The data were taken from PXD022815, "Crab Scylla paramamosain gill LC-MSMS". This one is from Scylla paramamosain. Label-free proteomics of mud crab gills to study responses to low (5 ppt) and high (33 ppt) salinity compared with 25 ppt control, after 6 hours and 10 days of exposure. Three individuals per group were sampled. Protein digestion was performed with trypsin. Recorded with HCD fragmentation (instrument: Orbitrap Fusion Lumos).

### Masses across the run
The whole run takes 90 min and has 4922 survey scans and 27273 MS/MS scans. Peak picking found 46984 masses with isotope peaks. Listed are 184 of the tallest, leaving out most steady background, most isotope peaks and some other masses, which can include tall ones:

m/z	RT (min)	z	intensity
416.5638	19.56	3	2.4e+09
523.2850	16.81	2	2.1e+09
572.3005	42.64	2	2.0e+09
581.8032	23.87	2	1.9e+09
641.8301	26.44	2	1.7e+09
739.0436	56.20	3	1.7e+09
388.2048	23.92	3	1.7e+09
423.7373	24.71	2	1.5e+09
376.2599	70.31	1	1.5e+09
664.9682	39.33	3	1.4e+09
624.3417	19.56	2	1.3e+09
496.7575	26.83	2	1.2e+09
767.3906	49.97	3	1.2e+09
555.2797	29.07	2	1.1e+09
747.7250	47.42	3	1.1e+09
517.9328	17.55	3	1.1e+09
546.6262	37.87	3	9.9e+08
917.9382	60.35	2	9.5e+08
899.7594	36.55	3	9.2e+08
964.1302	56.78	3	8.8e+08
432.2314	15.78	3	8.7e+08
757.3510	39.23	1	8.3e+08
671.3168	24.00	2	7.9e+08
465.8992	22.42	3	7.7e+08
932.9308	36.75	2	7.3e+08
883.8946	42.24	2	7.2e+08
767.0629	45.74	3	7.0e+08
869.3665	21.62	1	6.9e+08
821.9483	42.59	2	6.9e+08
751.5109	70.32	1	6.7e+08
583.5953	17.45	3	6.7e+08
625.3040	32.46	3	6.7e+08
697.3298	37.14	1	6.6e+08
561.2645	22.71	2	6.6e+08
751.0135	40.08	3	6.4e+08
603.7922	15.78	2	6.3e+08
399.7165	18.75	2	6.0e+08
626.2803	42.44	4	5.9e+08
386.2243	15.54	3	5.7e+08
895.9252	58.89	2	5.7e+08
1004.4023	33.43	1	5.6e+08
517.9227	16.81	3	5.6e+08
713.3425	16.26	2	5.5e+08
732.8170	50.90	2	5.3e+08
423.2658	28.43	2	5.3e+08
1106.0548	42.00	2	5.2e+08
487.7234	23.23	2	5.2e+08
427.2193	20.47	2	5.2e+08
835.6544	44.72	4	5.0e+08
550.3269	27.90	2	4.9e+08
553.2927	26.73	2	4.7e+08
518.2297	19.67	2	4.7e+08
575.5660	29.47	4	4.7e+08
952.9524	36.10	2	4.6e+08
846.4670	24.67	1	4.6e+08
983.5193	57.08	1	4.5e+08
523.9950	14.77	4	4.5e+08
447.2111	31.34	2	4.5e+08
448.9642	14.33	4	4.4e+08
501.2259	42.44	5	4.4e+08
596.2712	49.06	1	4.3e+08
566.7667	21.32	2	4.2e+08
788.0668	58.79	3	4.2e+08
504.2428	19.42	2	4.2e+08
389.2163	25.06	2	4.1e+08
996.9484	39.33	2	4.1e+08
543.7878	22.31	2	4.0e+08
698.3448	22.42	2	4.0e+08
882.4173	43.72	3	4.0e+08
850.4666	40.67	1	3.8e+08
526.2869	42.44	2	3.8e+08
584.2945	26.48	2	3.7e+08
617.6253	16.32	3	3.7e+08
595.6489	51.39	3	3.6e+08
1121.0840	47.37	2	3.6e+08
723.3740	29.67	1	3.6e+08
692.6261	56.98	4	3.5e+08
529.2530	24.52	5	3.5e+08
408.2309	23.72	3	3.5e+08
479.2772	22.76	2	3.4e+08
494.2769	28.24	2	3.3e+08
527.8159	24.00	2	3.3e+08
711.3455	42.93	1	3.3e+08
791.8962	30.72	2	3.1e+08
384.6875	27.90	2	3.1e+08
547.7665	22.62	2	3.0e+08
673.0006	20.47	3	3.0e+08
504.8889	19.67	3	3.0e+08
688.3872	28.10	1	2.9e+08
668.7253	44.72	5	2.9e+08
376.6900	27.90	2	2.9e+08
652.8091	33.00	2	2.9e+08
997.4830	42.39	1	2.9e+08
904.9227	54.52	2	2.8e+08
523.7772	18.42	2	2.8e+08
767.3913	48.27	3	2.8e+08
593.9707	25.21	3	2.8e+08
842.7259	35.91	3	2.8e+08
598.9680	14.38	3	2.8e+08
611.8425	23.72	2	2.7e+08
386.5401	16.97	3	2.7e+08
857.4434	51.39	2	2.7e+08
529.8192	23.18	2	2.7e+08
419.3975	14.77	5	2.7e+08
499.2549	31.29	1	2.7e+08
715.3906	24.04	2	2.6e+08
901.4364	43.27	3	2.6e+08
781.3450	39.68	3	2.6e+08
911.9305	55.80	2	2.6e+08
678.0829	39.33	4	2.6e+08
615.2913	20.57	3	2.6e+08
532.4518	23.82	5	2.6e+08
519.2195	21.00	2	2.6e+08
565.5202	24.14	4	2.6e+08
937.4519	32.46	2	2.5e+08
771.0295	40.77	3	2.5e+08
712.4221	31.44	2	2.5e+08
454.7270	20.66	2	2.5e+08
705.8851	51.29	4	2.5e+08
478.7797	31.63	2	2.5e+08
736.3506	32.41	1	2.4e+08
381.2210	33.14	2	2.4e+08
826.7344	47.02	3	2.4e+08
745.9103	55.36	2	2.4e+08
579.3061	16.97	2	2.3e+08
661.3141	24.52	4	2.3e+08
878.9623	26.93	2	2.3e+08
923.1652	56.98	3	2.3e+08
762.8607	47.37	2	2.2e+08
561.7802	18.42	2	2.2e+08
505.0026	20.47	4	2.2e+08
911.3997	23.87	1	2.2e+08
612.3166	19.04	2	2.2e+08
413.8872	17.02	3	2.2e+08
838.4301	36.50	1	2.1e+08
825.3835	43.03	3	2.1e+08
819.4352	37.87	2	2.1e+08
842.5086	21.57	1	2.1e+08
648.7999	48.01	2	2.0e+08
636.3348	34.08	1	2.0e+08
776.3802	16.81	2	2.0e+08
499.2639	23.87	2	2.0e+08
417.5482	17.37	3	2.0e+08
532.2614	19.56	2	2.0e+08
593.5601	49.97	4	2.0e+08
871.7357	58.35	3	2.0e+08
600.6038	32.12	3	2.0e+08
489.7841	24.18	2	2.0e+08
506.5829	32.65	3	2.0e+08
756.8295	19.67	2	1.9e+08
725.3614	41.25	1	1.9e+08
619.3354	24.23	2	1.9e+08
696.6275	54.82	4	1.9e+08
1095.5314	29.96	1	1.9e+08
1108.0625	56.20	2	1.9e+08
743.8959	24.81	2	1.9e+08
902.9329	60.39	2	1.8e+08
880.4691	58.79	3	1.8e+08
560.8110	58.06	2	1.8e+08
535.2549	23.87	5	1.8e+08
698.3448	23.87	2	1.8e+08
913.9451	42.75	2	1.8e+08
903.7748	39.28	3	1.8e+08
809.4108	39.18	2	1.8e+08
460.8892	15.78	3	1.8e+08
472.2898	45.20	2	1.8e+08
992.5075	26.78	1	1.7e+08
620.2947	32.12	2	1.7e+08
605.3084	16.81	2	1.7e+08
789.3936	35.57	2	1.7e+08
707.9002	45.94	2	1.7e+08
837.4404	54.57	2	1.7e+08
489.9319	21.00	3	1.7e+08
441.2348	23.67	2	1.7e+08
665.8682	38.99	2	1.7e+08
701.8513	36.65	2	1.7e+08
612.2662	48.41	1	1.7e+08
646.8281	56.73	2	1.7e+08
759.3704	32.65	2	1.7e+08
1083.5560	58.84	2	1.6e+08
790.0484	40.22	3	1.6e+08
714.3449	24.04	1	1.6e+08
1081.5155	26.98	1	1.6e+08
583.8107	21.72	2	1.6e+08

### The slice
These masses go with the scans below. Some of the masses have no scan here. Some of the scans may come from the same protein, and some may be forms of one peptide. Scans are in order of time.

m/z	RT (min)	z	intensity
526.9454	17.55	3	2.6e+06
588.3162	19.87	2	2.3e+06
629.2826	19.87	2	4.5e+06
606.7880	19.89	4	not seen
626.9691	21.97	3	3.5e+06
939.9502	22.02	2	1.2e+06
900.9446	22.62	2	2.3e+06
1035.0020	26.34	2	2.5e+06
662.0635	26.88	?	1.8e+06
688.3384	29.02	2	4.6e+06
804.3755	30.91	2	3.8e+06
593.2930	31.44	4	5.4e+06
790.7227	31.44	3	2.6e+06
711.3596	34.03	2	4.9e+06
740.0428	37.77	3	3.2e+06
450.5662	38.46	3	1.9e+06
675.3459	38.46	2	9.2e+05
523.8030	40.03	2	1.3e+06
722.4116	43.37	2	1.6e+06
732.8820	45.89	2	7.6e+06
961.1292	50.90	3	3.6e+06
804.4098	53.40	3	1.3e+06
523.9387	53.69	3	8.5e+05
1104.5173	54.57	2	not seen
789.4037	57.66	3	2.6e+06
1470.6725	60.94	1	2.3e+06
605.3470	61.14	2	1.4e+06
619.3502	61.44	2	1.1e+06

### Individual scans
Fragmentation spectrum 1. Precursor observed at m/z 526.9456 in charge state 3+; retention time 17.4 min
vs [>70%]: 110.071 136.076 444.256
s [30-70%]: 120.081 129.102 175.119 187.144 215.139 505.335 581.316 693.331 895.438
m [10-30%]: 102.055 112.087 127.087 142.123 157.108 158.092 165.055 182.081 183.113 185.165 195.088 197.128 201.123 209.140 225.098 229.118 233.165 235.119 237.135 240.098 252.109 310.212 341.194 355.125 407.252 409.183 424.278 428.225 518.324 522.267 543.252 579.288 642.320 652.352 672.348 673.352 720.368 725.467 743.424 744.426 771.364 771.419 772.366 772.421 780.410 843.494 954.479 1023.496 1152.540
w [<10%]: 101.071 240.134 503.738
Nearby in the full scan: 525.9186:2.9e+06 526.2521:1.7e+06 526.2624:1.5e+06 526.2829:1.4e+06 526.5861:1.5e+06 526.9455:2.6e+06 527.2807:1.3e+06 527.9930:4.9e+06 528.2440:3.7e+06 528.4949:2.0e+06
Annotation: y1 +R (175.119), y4 +PTA (444.256), y5 +H (581.316), y6 +A (652.352), y7 +Q (780.410), y8 +D (895.438), y9 +Q (1023.496), y10 +E (1152.540), b2 +IT (215.139), y1-18 (157.108), y1-17 (158.092), y9-17(2+) (503.738), b2-18 (197.128), b3-18 (310.212), a2 (187.144), immonium Q (101.071), immonium E (102.055), immonium H (110.071), immonium R-17 (112.087)
Proposed peptides:
* ITLVEQDQAHPTAR | 99%
Source protein: Sec1 family domain-containing protein 1 (O3P69_003648, A0AAW0ULB7)

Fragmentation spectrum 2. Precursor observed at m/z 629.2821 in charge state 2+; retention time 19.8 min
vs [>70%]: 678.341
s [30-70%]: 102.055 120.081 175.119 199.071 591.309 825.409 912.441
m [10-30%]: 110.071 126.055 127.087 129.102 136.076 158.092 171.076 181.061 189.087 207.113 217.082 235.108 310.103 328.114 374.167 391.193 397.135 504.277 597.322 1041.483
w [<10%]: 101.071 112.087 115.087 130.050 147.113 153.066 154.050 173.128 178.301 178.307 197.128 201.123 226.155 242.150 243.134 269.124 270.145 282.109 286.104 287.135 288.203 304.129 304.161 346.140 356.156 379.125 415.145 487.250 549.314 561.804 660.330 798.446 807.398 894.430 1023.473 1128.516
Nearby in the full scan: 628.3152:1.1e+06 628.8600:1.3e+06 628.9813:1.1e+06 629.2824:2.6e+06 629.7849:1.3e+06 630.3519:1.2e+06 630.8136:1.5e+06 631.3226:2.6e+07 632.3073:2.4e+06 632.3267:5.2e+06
Annotation: y1 +R (175.119), y2 +E (304.161), y3 +S (391.193), y4 +I (504.277), y5 +S (591.309), y6 +S (678.341), y7 +F (825.409), y8 +S (912.441), y9 +E (1041.483), y10 +S (1128.516), b2 +ES (217.082), y1-17 (158.092), y2-17 (287.135), y3-17 (374.167), y4-17 (487.250), y6-18 (660.330), y7-18 (807.398), y8-18 (894.430), y9-18 (1023.473), b2-18 (199.071), b3-18 (328.114), b4-18 (415.145), a1 (102.055), a2 (189.087), internal SI-28 (173.128), internal SI (201.123), internal SF-28 (207.113), internal SF (235.108), immonium R-17 (112.087), immonium F (120.081)
Proposed peptides:
* ESESFSSISER | 99%
Source protein: Lamin (O3P69_013522, A0AAW0SAQ6)

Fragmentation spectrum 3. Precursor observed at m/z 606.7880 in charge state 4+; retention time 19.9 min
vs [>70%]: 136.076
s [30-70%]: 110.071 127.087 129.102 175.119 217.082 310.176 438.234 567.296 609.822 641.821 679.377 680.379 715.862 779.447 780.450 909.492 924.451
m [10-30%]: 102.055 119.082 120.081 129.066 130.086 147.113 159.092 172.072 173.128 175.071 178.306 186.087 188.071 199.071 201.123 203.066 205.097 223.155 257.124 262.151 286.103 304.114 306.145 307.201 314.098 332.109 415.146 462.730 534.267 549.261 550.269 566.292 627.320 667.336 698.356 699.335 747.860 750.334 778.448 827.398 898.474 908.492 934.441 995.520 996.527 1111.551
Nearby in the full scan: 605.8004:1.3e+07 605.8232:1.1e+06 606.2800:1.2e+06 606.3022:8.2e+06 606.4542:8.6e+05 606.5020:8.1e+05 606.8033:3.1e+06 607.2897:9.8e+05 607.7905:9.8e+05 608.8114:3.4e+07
Annotation: nothing assigned
Proposed peptides: no reliable match

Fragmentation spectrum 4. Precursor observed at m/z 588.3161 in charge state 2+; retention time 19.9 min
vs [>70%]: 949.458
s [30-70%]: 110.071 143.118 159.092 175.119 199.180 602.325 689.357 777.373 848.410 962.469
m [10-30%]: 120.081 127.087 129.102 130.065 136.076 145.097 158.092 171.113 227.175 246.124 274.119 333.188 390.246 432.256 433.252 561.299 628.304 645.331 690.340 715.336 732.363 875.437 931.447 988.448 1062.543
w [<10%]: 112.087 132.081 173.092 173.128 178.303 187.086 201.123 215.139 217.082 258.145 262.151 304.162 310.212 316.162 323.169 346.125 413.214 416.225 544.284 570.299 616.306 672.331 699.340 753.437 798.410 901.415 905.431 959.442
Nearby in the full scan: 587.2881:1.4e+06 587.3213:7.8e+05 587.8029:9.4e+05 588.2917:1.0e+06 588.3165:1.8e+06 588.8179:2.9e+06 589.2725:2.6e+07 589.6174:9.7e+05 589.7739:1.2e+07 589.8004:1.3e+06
Annotation: y1 +R (175.119), y2 +S (262.151), y3 +A (333.188), y4 +V (432.256), y5 +E (561.299), y6 +E (690.340), y7 +S (777.373), y8 +A (848.410), y9 +T (949.458), y10 +L (1062.543), b2 +LL (227.175), y1-17 (158.092), y3-17 (316.162), y6-18 (672.331), y9-18 (931.447), b3-18 (310.212), a2 (199.180), internal VA-28 (143.118), internal TA-28 (145.097), internal VA (171.113), internal TA (173.092), internal LT (215.139), internal SE (217.082), internal VAS (258.145), internal SEE (346.125), immonium R-17 (112.087)
Proposed peptides:
* LLTASEEVASR | 99%
Source protein: Lamin (O3P69_013522, A0AAW0SAQ6)

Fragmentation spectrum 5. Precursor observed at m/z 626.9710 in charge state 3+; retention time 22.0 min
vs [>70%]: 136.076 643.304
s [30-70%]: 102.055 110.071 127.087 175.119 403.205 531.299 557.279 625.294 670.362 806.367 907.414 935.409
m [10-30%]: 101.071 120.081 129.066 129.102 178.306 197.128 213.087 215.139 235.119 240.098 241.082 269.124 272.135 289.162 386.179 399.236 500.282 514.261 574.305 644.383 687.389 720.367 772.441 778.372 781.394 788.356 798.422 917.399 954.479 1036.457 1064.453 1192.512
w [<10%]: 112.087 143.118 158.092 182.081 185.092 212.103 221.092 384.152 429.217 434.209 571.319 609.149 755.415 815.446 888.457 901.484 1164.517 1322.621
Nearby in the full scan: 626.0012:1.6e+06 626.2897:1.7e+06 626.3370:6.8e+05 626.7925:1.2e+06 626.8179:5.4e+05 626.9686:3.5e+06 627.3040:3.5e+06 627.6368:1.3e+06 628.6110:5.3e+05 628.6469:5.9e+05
Annotation: y1 +R (175.119), y2 +N (289.162), y3 +N (403.205), y4 +K(+43.01) (574.305), y5 +L (687.389), y6 +Q (815.446), b3 +ELR (399.236), b5 +ED (643.304), b6 +Y (806.367), b7 +E (935.409), b8 +E (1064.453), b9 +Q (1192.512), y1-17 (158.092), y2-17 (272.135), y3-17 (386.179), y4-17 (557.279), y5-17 (670.362), y6-17 (798.422), b5-18 (625.294), b6-18 (788.356), b7-18 (917.399), a1 (102.055), a2 (215.139), a6 (778.372), a7 (907.414), a8 (1036.457), a9 (1164.517), internal LRED (514.261), immonium Q (101.071), immonium R-17 (112.087), immonium Y (136.076)
Proposed peptides:
* ELREDYEEQLK(+43.01)NNR | 90%
Source protein: Lamin (O3P69_013522, A0AAW0SAQ6)

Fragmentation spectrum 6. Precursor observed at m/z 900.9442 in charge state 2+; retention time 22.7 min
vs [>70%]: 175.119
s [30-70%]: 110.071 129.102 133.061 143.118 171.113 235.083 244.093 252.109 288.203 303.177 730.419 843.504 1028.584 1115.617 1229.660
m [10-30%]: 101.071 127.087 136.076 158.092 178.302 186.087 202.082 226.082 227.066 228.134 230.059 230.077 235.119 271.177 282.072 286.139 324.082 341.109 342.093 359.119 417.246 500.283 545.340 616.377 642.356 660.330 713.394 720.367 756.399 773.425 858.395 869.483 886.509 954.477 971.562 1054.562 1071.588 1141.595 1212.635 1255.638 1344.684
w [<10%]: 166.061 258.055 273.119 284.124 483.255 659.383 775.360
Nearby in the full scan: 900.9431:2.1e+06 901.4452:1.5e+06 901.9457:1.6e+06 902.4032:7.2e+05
Annotation: nothing assigned
Proposed peptides: no peptide assigned

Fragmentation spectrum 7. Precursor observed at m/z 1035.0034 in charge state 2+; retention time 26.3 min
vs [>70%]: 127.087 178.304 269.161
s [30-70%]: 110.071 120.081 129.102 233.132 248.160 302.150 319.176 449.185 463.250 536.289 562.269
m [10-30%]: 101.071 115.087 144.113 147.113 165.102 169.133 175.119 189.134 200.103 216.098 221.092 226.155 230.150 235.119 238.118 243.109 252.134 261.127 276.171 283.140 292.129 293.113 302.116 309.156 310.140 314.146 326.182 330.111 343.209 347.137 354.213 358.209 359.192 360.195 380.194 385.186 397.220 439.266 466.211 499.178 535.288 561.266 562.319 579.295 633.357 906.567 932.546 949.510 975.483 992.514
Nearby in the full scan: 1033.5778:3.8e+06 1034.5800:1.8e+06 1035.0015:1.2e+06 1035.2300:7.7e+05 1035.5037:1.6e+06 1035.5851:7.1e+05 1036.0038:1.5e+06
Annotation: y1 +K (147.113), y2 +T (248.160), y4 +SQ (463.250), y5 +V (562.319), y6 +A (633.357), b2 +FK(+43.01) (319.176), b3 +M(+15.99) (466.211), b4 +I (579.295), y1-18 (129.102), y2-18 (230.150), y3-18 (358.209), y3-17 (359.192), b2-17 (302.150), b3-17 (449.185), internal ANQ (314.146), internal M(+15.99)IV (360.195), immonium Q (101.071), immonium F (120.081)
Proposed peptides:
* FK(+43.01)M(+15.99)IVEDSNANQAVSQTK | 65%
* (+43.01)-FKM(+15.99)IVEDSNANQAVSQTK | 25%
The peaks do not settle the modification site.
Source protein: AAA+ ATPase domain-containing protein (O3P69_001483, A0AAW0UXR1)

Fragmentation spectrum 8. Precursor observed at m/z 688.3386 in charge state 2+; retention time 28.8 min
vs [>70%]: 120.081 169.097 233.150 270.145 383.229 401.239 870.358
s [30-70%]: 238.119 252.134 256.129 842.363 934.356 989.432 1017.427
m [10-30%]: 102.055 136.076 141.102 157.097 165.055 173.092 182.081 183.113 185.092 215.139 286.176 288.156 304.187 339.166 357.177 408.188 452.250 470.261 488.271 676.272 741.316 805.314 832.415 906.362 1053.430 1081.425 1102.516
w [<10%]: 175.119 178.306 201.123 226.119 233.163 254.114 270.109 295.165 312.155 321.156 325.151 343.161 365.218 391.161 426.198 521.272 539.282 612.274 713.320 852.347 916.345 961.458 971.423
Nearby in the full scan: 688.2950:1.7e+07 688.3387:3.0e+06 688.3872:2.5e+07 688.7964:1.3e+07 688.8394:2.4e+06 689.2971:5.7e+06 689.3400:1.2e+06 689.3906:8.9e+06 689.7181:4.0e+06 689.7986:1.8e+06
Annotation: y1 +R (175.119), y7 (832.415), y8 +E (961.458), b2-18 (169.097), immonium E (102.055)
Proposed peptides:
* VSDLEAQLESER | 90%
Source protein: Lamin (O3P69_013522, A0AAW0SAQ6)

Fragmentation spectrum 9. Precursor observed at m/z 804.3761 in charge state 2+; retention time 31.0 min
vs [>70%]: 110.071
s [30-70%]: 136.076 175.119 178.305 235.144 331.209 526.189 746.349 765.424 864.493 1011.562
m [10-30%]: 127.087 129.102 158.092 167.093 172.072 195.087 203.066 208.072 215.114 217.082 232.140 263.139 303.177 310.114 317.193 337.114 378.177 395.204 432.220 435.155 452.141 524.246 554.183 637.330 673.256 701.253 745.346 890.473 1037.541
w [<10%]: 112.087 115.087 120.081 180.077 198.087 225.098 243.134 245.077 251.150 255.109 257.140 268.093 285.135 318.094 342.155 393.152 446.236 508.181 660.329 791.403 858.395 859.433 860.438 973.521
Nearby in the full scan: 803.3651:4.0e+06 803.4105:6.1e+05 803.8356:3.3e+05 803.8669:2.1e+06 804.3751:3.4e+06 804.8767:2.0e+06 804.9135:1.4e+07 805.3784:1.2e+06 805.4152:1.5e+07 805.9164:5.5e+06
Annotation: y1 +R (175.119), y2 +G (232.140), y3 +Y (395.204), y4 +E (524.246), y5 +L (637.330), y6 +K (765.424), y7 +V (864.493), y8 +F (1011.562), y1-17 (158.092), y2-17 (215.114), y3-17 (378.177), internal GH-28 (167.093), internal GH (195.087), internal ED-28 (217.082), internal LE (243.134), internal ED (245.077), internal HF-28 (257.140), internal HF (285.135), internal DGH (310.114), internal GHF (342.155), immonium H (110.071), immonium R-17 (112.087), immonium F (120.081), immonium Y (136.076)
Proposed peptides:
* (+43.01)-DEDGHFVKLEYGR | 40%
* DEDGHFVK(+43.01)LEYGR | 20%
* anything else | 40%
The peaks do not settle the modification site.
Source protein: AAA+ ATPase domain-containing protein (O3P69_001483, A0AAW0UXR1), if the peptide is right

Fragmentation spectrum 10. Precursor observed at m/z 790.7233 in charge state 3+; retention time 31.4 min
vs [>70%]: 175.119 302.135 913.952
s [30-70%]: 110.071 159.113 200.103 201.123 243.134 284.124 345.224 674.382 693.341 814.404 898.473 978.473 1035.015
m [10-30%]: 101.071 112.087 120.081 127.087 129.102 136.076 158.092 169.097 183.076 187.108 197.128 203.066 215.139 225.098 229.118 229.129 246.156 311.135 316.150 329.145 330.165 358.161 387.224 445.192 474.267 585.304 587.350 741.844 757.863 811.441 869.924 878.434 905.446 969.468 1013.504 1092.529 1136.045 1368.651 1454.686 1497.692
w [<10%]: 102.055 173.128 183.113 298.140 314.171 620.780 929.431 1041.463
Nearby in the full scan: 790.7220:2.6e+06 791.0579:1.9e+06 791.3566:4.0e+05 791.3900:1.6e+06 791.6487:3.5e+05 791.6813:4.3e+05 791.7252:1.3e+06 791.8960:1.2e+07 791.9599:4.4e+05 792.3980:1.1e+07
Annotation: y1 +R (175.119), y2 +A (246.156), y3 +V (345.224), y4 +E (474.267), y5 +I (587.350), y6 +S (674.382), y7 +H (811.441), y8 +S (898.473), y9 +D (1013.504), y10(2+) +R (585.304), y12(2+) +SE (693.341), y13(2+) +E (757.863), y14(2+) +L (814.404), y15(2+) +Q (878.434), y16(2+) +A (913.952), y17(2+) +E (978.473), y18(2+) +L (1035.015), y19(2+) +D (1092.529), y20(2+) +S (1136.045), b2 +VS (187.108), b3 +D (302.135), y1-17 (158.092), y2-17 (229.129), y12-17 (1368.651), y13-17 (1497.692), y15-17(2+) (869.924), y16-17(2+) (905.446), y17-18(2+) (969.468), b2-18 (169.097), b3-18 (284.124), b13-18 (1454.686), a2 (159.113), internal SI-28 (173.128), internal SI-18 (183.113), internal AQ (200.103), internal SI (201.123), internal SD (203.066), internal LE-28 (215.139), internal SH (225.098), internal DL (229.118), internal LE (243.134), internal SDL-18 (298.140), internal EAQ-18 (311.135), internal LEA (314.171), internal SDL (316.150), internal EAQ (329.145), internal LES (330.165), internal DLE (358.161), internal SDLE (445.192), immonium Q (101.071), immonium E (102.055), immonium H (110.071), immonium R-17 (112.087)
Proposed peptides:
* VSDLEAQLESERDSHSIEVAR | 99%
Source protein: Lamin (O3P69_013522, A0AAW0SAQ6)

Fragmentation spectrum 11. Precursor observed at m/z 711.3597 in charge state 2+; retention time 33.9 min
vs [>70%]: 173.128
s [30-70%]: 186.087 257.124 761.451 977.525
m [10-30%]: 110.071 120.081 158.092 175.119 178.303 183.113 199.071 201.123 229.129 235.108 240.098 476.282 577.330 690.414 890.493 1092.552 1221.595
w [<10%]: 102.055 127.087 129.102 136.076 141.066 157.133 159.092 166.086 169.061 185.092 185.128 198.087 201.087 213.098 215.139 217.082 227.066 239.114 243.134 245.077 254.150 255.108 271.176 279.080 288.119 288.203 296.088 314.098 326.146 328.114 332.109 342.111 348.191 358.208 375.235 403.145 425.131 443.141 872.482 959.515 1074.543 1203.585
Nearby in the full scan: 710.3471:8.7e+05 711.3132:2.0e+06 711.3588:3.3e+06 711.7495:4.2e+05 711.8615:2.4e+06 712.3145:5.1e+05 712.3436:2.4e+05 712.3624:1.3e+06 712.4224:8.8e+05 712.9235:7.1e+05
Annotation: y1 +R (175.119), y2 +L (288.203), y3 +S (375.235), y4 +T (476.282), y5 +T (577.330), y6 +L (690.414), y7 +A (761.451), y8 +E (890.493), y9 +S (977.525), y10 +D (1092.552), y11 +E (1221.595), b2 +SL (201.123), y1-17 (158.092), y2-17 (271.176), y3-17 (358.208), y8-18 (872.482), y9-18 (959.515), y10-18 (1074.543), y11-18 (1203.585), b2-18 (183.113), a2 (173.128), internal AL-28 (157.133), internal AL (185.128), internal SE-18 (199.071), internal EA (201.087), internal LT (215.139), internal SE (217.082), internal ED-18 (227.066), internal LE (243.134), internal ED (245.077), internal SEA (288.119), internal EDS-18 (314.098), internal EDS (332.109), internal DSEA (403.145), immonium E (102.055)
Proposed peptides:
* SLEDSEALTTSLR | 99%
Source protein: Lamin (O3P69_013522, A0AAW0SAQ6)

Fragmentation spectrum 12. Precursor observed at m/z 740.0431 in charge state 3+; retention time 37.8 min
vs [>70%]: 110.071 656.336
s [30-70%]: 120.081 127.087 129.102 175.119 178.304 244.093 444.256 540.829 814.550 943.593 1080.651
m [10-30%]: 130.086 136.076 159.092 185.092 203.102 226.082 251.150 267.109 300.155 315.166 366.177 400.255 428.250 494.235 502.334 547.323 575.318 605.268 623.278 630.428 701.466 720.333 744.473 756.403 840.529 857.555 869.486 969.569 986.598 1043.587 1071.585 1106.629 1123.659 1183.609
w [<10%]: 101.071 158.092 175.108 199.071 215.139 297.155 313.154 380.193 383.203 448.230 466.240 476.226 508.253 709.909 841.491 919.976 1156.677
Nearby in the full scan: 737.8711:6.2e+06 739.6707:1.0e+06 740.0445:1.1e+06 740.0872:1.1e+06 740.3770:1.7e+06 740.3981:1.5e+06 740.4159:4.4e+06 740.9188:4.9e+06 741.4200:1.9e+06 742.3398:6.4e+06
Annotation: y1 +R (175.119), y4 +SM(+15.99)V (508.253), y5 +D (623.278), y6 +P (720.333), b2 +TT (203.102), b9 (1071.585), y1-17 (158.092), y4-64 (444.256), y5-18 (605.268), y6-64 (656.336), b2-18 (185.092), a2 (175.108), a9 (1043.587), immonium Q (101.071), immonium Y (136.076)
Proposed peptides:
* TTLPERYPLLQADPDSM(+15.99)VR | 90%
Source protein: Microtubule-actin cross-linking factor 1 (O3P69_011965, A0AAW0SK90)

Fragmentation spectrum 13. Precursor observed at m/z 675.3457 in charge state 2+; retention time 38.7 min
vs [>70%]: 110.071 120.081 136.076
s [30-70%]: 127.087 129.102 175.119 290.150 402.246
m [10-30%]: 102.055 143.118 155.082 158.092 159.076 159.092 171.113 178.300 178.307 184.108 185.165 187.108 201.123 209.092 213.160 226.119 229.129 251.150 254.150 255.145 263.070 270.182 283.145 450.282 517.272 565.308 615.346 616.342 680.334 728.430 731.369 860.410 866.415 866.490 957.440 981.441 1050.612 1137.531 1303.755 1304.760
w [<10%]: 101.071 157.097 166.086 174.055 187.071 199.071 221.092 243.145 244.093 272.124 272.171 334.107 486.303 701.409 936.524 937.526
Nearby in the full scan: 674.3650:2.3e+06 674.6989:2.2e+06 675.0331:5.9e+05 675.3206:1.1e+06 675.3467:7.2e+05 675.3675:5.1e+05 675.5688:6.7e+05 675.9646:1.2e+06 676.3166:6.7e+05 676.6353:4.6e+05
Annotation: y1 +R (175.119), y3 +KF (450.282), y4 +D (565.308), y5 +D (680.334), y6 +W (866.415), y7 +D (981.441), y9 +GV (1137.531), b2 +VL (213.160), b3 +G (270.182), y1-17 (158.092), a2 (185.165), internal GVD (272.124), immonium F (120.081), immonium W (159.092)
Proposed peptides:
* VLGVDWDDKFR | 99%
Source protein: AAA+ ATPase domain-containing protein (O3P69_001483, A0AAW0UXR1)

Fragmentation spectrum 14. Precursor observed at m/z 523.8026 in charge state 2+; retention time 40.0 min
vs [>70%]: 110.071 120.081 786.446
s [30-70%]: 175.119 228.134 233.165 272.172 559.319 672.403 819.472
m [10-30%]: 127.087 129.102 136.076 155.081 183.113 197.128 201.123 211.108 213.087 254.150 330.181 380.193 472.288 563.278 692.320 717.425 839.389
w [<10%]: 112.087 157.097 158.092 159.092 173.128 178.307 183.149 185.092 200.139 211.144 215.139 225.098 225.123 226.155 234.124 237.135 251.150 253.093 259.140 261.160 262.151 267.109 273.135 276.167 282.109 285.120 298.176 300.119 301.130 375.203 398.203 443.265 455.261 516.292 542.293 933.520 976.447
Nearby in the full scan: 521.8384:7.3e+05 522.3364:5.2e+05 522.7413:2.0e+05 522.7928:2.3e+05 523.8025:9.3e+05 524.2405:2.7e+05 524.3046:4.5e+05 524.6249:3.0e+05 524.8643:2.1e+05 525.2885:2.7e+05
Annotation: y1 +R (175.119), y2 +S (262.151), y4 +PI (472.288), y5 +S (559.319), y6 +I (672.403), y7 +F (819.472), y8 +N (933.520), b2 +LN (228.134), b3 +F (375.203), y1-17 (158.092), y4-17 (455.261), y5-17 (542.293), b2-17 (211.108), a2 (200.139), internal ISP (298.176), immonium R-17 (112.087), immonium F (120.081)
Proposed peptides:
* LNFISPISR | 99%
Source protein: Sec1 family domain-containing protein 1 (O3P69_003648, A0AAW0ULB7)

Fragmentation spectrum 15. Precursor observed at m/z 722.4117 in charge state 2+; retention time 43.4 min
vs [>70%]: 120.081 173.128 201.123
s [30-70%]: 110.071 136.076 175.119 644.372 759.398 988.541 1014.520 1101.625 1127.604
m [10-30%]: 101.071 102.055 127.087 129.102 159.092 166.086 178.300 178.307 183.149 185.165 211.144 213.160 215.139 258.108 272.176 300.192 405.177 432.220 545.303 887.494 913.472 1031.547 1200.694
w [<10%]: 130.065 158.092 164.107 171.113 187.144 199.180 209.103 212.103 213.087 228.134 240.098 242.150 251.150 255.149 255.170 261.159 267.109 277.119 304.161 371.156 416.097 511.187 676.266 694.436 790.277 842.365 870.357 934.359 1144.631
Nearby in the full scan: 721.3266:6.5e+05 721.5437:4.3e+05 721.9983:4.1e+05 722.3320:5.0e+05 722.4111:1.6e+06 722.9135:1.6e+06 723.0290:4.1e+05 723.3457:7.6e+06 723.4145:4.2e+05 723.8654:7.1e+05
Annotation: y1 +R (175.119), y2 +E (304.161), y3 +Q (432.220), y4 +L (545.303), y5 +V (644.372), y6 +D (759.398), y8 +TK(+43.01) (1031.547), y9 +L (1144.631), b2 +SL (201.123), b3 +V (300.192), y1-17 (158.092), y7-17 (913.472), y8-17 (1014.520), y9-17 (1127.604), a2 (173.128), internal LV-28 (185.165), internal LT-28 (187.144), internal LV (213.160), internal LT (215.139), internal QE-18 (240.098), internal LQ (242.150), internal QE (258.108), immonium Q (101.071), immonium E (102.055)
Proposed peptides:
* SLVLTK(+43.01)DVLQER | 70%
* anything else | 30%
Source protein: AAA+ ATPase domain-containing protein (O3P69_001483, A0AAW0UXR1), if the peptide is right

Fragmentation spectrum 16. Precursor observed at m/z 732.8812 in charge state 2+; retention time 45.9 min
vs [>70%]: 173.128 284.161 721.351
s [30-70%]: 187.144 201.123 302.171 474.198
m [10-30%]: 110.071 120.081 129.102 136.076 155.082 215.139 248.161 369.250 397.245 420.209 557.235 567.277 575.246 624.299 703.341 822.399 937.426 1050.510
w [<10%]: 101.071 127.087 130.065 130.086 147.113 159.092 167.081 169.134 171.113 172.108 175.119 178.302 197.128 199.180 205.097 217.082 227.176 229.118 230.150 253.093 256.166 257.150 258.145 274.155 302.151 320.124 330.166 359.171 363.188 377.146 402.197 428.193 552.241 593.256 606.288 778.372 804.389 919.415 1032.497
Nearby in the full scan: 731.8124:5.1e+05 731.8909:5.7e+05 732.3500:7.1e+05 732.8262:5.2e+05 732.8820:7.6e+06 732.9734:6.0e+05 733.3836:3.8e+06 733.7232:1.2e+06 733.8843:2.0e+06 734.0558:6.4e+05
Annotation: y1 +K (147.113), y2 +T (248.161), y3 +D (363.188), y4 +G (420.209), y5 +F (567.277), y6 +G (624.299), y7 +P (721.351), y8 +T (822.399), y9 +D (937.426), y10 +I (1050.510), b2 +SL (201.123), b3 +T (302.171), y1-18 (129.102), y1-17 (130.086), y2-18 (230.150), y4-18 (402.197), y6-18 (606.288), y7-18 (703.341), y8-18 (804.389), y9-18 (919.415), y10-18 (1032.497), b3-18 (284.161), b4-18 (397.245), a2 (173.128), internal PG-28 (127.087), internal PG (155.082), internal LT-28 (187.144), internal LT-18 (197.128), internal II-28 (199.180), internal GF (205.097), internal LT (215.139), internal DT (217.082), internal II (227.176), internal ID (229.118), internal PGF (302.151), internal FGD (320.124), internal IDT (330.166), internal PGFG (359.171), internal GFGD (377.146), internal PGFGD (474.198), internal PGFGDT (575.246), immonium F (120.081)
Proposed peptides:
* SLTIIDTPGFGDTK | 99%
Source protein: AAA+ ATPase domain-containing protein (O3P69_001483, A0AAW0UXR1)

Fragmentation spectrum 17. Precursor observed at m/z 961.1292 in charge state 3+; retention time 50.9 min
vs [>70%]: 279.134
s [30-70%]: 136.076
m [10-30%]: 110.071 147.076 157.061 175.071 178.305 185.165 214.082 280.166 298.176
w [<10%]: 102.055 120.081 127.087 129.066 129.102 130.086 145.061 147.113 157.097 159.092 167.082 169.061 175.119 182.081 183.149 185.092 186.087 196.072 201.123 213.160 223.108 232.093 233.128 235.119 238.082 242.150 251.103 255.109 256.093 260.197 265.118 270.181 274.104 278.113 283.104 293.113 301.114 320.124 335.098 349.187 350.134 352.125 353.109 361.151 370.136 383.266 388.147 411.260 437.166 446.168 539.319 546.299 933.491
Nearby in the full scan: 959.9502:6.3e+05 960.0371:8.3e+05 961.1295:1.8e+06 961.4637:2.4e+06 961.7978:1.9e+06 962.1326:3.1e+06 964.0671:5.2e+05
Annotation: nothing assigned
Proposed peptides: unknown

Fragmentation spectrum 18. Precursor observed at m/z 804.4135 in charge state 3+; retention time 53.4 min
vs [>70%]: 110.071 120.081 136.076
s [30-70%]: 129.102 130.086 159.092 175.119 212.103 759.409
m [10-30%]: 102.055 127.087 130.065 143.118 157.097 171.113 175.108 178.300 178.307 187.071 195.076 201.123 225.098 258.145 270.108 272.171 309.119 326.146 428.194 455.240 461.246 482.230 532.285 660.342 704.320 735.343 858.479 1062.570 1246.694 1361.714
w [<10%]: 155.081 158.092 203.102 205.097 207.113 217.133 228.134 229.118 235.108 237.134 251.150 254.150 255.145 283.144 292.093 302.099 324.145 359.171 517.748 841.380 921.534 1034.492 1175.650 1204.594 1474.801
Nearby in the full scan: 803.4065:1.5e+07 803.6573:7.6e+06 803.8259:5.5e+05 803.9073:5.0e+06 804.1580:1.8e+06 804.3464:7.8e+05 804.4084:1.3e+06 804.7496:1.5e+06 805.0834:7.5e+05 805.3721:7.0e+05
Annotation: y1 +R (175.119), y4 +SQA (461.246), y5 +A (532.285), y6 +Q (660.342), y7 +V (759.409), y8 +V (858.479), y10 +GF (1062.570), y11 +I (1175.650), y12 +A (1246.694), y13 +D (1361.714), y14 +I (1474.801), b2 +TT (203.102), y1-17 (158.092), a2 (175.108), internal GIS (258.145), internal PGD (270.108), immonium H (110.071), immonium F (120.081)
Proposed peptides:
* TTPGDAGISHIDAIGFVVQASQAR | 99%
Source protein: AAA+ ATPase domain-containing protein (O3P69_001483, A0AAW0UXR1)

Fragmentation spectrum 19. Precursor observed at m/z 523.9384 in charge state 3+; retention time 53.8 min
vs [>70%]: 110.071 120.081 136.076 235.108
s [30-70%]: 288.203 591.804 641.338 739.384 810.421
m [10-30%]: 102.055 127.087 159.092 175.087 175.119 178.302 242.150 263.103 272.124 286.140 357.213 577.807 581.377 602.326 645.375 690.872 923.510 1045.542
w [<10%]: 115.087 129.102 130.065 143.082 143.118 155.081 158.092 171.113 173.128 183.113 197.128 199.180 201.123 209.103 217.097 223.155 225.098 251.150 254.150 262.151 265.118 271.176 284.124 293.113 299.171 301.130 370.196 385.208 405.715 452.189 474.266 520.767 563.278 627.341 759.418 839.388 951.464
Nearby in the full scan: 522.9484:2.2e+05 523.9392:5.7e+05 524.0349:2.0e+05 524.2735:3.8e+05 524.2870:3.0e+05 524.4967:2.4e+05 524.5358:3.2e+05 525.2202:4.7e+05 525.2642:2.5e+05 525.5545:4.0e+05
Annotation: y1 +R (175.119), y2 +L (288.203), y4 +AD (474.266), y5 +Q (602.326), y6 +H (739.384), y6(2+) (370.196), y7 +A (810.421), y7(2+) (405.715), y8 +I (923.510), b2 +DF (263.103), y1-17 (158.092), y2-17 (271.176), a2 (235.108), internal LG-28 (143.118), internal LG (171.113), internal AH (209.103), internal GDV (272.124), internal LGD (286.140), internal LGDV (385.208), internal HQAD (452.189), immonium H (110.071), immonium F (120.081)
Proposed peptides:
* DFLGDVIAHQADLR | 99%
Source protein: Microtubule-actin cross-linking factor 1 (O3P69_011965, A0AAW0SK90)

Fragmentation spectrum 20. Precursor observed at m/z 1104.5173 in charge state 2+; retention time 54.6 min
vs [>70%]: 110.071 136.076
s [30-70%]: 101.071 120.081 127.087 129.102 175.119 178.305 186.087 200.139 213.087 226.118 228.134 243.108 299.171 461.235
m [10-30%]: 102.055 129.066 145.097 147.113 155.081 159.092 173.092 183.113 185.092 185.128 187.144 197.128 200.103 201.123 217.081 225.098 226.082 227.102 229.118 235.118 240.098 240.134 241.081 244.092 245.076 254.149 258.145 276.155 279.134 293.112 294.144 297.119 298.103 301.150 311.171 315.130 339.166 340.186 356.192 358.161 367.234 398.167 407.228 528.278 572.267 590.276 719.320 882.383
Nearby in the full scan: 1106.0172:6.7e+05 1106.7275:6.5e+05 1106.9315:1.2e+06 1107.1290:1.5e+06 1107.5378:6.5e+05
Annotation: y1 +K (147.113), y2 +E (276.155), y4 +GQ (461.235), y5 +E (590.276), y6 +E (719.320), y7 +Y (882.383), b2 +TA (173.092), b3 +Q (301.150), b5 +NL (528.278), y1-18 (129.102), y2-18 (258.145), y5-18 (572.267), b2-18 (155.081), b4-17 (398.167), a2 (145.097), internal EGQ-18 (297.119), internal EGQ (315.130), internal QNL (356.192), internal IDE (358.161), immonium Q (101.071), immonium E (102.055), immonium Y (136.076)
Proposed peptides:
* TAQNLIDEIQAEYEEGQEK | 99%
Source protein: AAA+ ATPase domain-containing protein (O3P69_001483, A0AAW0UXR1)

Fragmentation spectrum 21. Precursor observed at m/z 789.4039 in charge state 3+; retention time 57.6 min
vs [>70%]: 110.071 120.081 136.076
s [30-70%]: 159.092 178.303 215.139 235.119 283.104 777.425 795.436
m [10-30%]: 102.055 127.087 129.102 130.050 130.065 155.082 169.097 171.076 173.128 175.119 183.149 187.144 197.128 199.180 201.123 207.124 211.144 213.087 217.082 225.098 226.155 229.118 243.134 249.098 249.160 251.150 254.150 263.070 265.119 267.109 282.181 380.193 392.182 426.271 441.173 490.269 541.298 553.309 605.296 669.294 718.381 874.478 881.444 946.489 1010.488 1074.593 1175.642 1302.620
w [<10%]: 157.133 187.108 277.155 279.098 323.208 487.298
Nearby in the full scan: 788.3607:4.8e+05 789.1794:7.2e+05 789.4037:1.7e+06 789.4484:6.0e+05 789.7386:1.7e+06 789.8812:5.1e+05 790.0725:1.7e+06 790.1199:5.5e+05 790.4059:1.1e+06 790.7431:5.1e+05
Annotation: y5 (669.294), b2 +EI (243.134), b7 (795.436), y1-18 (129.102), y4-64 (490.269), y5-64 (605.296), y6-64 (718.381), y7-64 (881.444), y8-64 (1010.488), b7-18 (777.425), b8-18 (874.478), b10-18 (1074.593), b11-18 (1175.642), a1 (102.055), a2 (215.139), internal VEY (392.182), immonium Y (136.076)
Proposed peptides:
* EIALRPDPLSTVEYIDM(+15.99)M(+15.99)IK | 60%
* anything else | 40%
Source protein: AAA+ ATPase domain-containing protein (O3P69_001483, A0AAW0UXR1), if the peptide is right

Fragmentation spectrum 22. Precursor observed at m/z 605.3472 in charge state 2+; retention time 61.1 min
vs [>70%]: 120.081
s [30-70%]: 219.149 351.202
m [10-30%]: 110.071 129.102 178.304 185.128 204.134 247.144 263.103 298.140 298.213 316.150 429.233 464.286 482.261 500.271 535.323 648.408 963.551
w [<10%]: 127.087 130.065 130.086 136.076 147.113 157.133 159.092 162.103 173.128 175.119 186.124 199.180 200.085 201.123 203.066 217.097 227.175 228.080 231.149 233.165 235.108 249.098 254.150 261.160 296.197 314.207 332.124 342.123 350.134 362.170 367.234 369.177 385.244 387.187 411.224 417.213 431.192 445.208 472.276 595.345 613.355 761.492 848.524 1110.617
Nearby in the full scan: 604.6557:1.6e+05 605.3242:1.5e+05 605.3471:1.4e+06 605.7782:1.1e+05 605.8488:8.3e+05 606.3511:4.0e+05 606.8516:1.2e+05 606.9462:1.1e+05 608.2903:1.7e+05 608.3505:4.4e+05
Annotation: y1 +K (147.113), y2 +G (204.134), y3 +F (351.202), y4 +L (464.286), y5 +A (535.323), y6 +L (648.408), y7 +I (761.492), y8 +S (848.524), y9 +D (963.551), y10 +F (1110.617), b2 +VF (247.144), b3 +D (362.170), y1-18 (129.102), y1-17 (130.086), y2-18 (186.124), b4-18 (431.192), a2 (219.149), internal LA-28 (157.133), internal SI-28 (173.128), internal LA (185.128), internal IL-28 (199.180), internal SI (201.123), internal DS (203.066), internal IL (227.175), internal LF-28 (233.165), internal FD-28 (235.108), internal LF (261.160), internal FD (263.103), internal SIL-18 (296.197), internal DSI-18 (298.140), internal ILA (298.213), internal SIL (314.207), internal DSI (316.150), internal FDS-18 (332.124), internal FDS (350.134), internal SILA (385.244), internal DSIL (429.233), immonium F (120.081)
Proposed peptides:
* VFDSILALFGK | 99%
Source protein: AAA+ ATPase domain-containing protein (O3P69_001483, A0AAW0UXR1)

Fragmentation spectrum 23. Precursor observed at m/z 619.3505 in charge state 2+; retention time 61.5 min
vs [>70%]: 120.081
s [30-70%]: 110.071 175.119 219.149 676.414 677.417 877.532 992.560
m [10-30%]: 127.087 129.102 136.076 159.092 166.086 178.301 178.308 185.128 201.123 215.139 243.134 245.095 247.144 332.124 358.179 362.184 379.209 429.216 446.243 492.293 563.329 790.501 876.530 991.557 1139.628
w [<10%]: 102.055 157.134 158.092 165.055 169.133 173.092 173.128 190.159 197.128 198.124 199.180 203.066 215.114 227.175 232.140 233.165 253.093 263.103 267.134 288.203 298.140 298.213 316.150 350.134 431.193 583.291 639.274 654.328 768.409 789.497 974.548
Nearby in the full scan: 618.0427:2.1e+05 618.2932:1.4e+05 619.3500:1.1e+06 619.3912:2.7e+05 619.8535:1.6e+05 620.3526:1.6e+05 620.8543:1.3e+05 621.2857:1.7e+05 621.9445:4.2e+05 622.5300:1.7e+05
Annotation: y1 +R (175.119), y2 +G (232.140), y3 +F (379.209), y4 +L (492.293), y5 +A (563.329), y6 +L (676.414), y7 +I (789.497), y8 +S (876.530), y9 +D (991.557), b2 +VF (247.144), y1-17 (158.092), y2-17 (215.114), y3-17 (362.184), b4-18 (431.193), a2 (219.149), internal DSI-18 (298.140), internal ILA (298.213), internal DSI (316.150), internal FDS-18 (332.124), internal FDS (350.134), immonium F (120.081)
Proposed peptides:
* VFDSILALFGR | 99%
Source protein: AAA+ ATPase domain-containing protein (O3P69_001483, A0AAW0UXR1)

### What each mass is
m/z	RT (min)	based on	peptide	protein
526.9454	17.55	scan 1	ITLVEQDQAHPTAR	Sec1 family domain-containing protein 1 (A0AAW0ULB7)
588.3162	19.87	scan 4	LLTASEEVASR	Lamin (A0AAW0SAQ6)
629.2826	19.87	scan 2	ESESFSSISER	Lamin (A0AAW0SAQ6)
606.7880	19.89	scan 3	unknown	-
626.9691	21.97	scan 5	ELREDYEEQLK(+43.01)NNR	Lamin (A0AAW0SAQ6)
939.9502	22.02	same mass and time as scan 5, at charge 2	ELREDYEEQLK(+43.01)NNR	Lamin (A0AAW0SAQ6)
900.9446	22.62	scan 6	unknown	-
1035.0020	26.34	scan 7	FK(+43.01)M(+15.99)IVEDSNANQAVSQTK (site uncertain)	AAA+ ATPase domain-containing protein (A0AAW0UXR1)
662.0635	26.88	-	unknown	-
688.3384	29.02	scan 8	VSDLEAQLESER	Lamin (A0AAW0SAQ6)
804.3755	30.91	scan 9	(+43.01)-DEDGHFVKLEYGR (only a guess)	AAA+ ATPase domain-containing protein (A0AAW0UXR1), if the peptide is right
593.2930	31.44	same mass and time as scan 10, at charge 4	VSDLEAQLESERDSHSIEVAR	Lamin (A0AAW0SAQ6)
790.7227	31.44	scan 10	VSDLEAQLESERDSHSIEVAR	Lamin (A0AAW0SAQ6)
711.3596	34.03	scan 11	SLEDSEALTTSLR	Lamin (A0AAW0SAQ6)
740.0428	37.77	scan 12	TTLPERYPLLQADPDSM(+15.99)VR	Microtubule-actin cross-linking factor 1 (A0AAW0SK90)
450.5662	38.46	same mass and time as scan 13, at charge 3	VLGVDWDDKFR	AAA+ ATPase domain-containing protein (A0AAW0UXR1)
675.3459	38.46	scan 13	VLGVDWDDKFR	AAA+ ATPase domain-containing protein (A0AAW0UXR1)
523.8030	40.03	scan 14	LNFISPISR	Sec1 family domain-containing protein 1 (A0AAW0ULB7)
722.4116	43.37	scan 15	SLVLTK(+43.01)DVLQER (uncertain)	AAA+ ATPase domain-containing protein (A0AAW0UXR1), if the peptide is right
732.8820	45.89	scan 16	SLTIIDTPGFGDTK	AAA+ ATPase domain-containing protein (A0AAW0UXR1)
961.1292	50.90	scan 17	unknown	-
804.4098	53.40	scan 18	TTPGDAGISHIDAIGFVVQASQAR	AAA+ ATPase domain-containing protein (A0AAW0UXR1)
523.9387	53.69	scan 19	DFLGDVIAHQADLR	Microtubule-actin cross-linking factor 1 (A0AAW0SK90)
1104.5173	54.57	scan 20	TAQNLIDEIQAEYEEGQEK	AAA+ ATPase domain-containing protein (A0AAW0UXR1)
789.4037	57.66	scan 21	EIALRPDPLSTVEYIDM(+15.99)M(+15.99)IK (uncertain)	AAA+ ATPase domain-containing protein (A0AAW0UXR1), if the peptide is right
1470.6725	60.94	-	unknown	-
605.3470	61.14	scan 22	VFDSILALFGK	AAA+ ATPase domain-containing protein (A0AAW0UXR1)
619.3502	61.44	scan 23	VFDSILALFGR	AAA+ ATPase domain-containing protein (A0AAW0UXR1)

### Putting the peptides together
- Scans 1 and 14: 2 peptides of Sec1 family domain-containing protein 1 (O3P69_003648, A0AAW0ULB7). These scans cover residues 107-115 and 286-299 of its 633 residues.
- Scans 2, 4, 5, 8, 10 and 11: 6 peptides of Lamin (O3P69_013522, A0AAW0SAQ6). These scans cover residues 234-247, 268-280, 307-327, 521-531 and 536-546 of its 565 residues.
- Scans 7, 13, 16, 18, 20, 22 and 23: 7 peptides of AAA+ ATPase domain-containing protein (O3P69_001483, A0AAW0UXR1). These scans cover residues 149-166, 184-197, 214-237, 245-255, 661-671, 768-778 and 860-878 of its 1266 residues. Scans 9, 15 and 21 may belong here too.
- Scans 12 and 19: 2 peptides of Microtubule-actin cross-linking factor 1 (O3P69_011965, A0AAW0SK90). These scans cover residues 4517-4530 and 4555-4573 of its 4751 residues.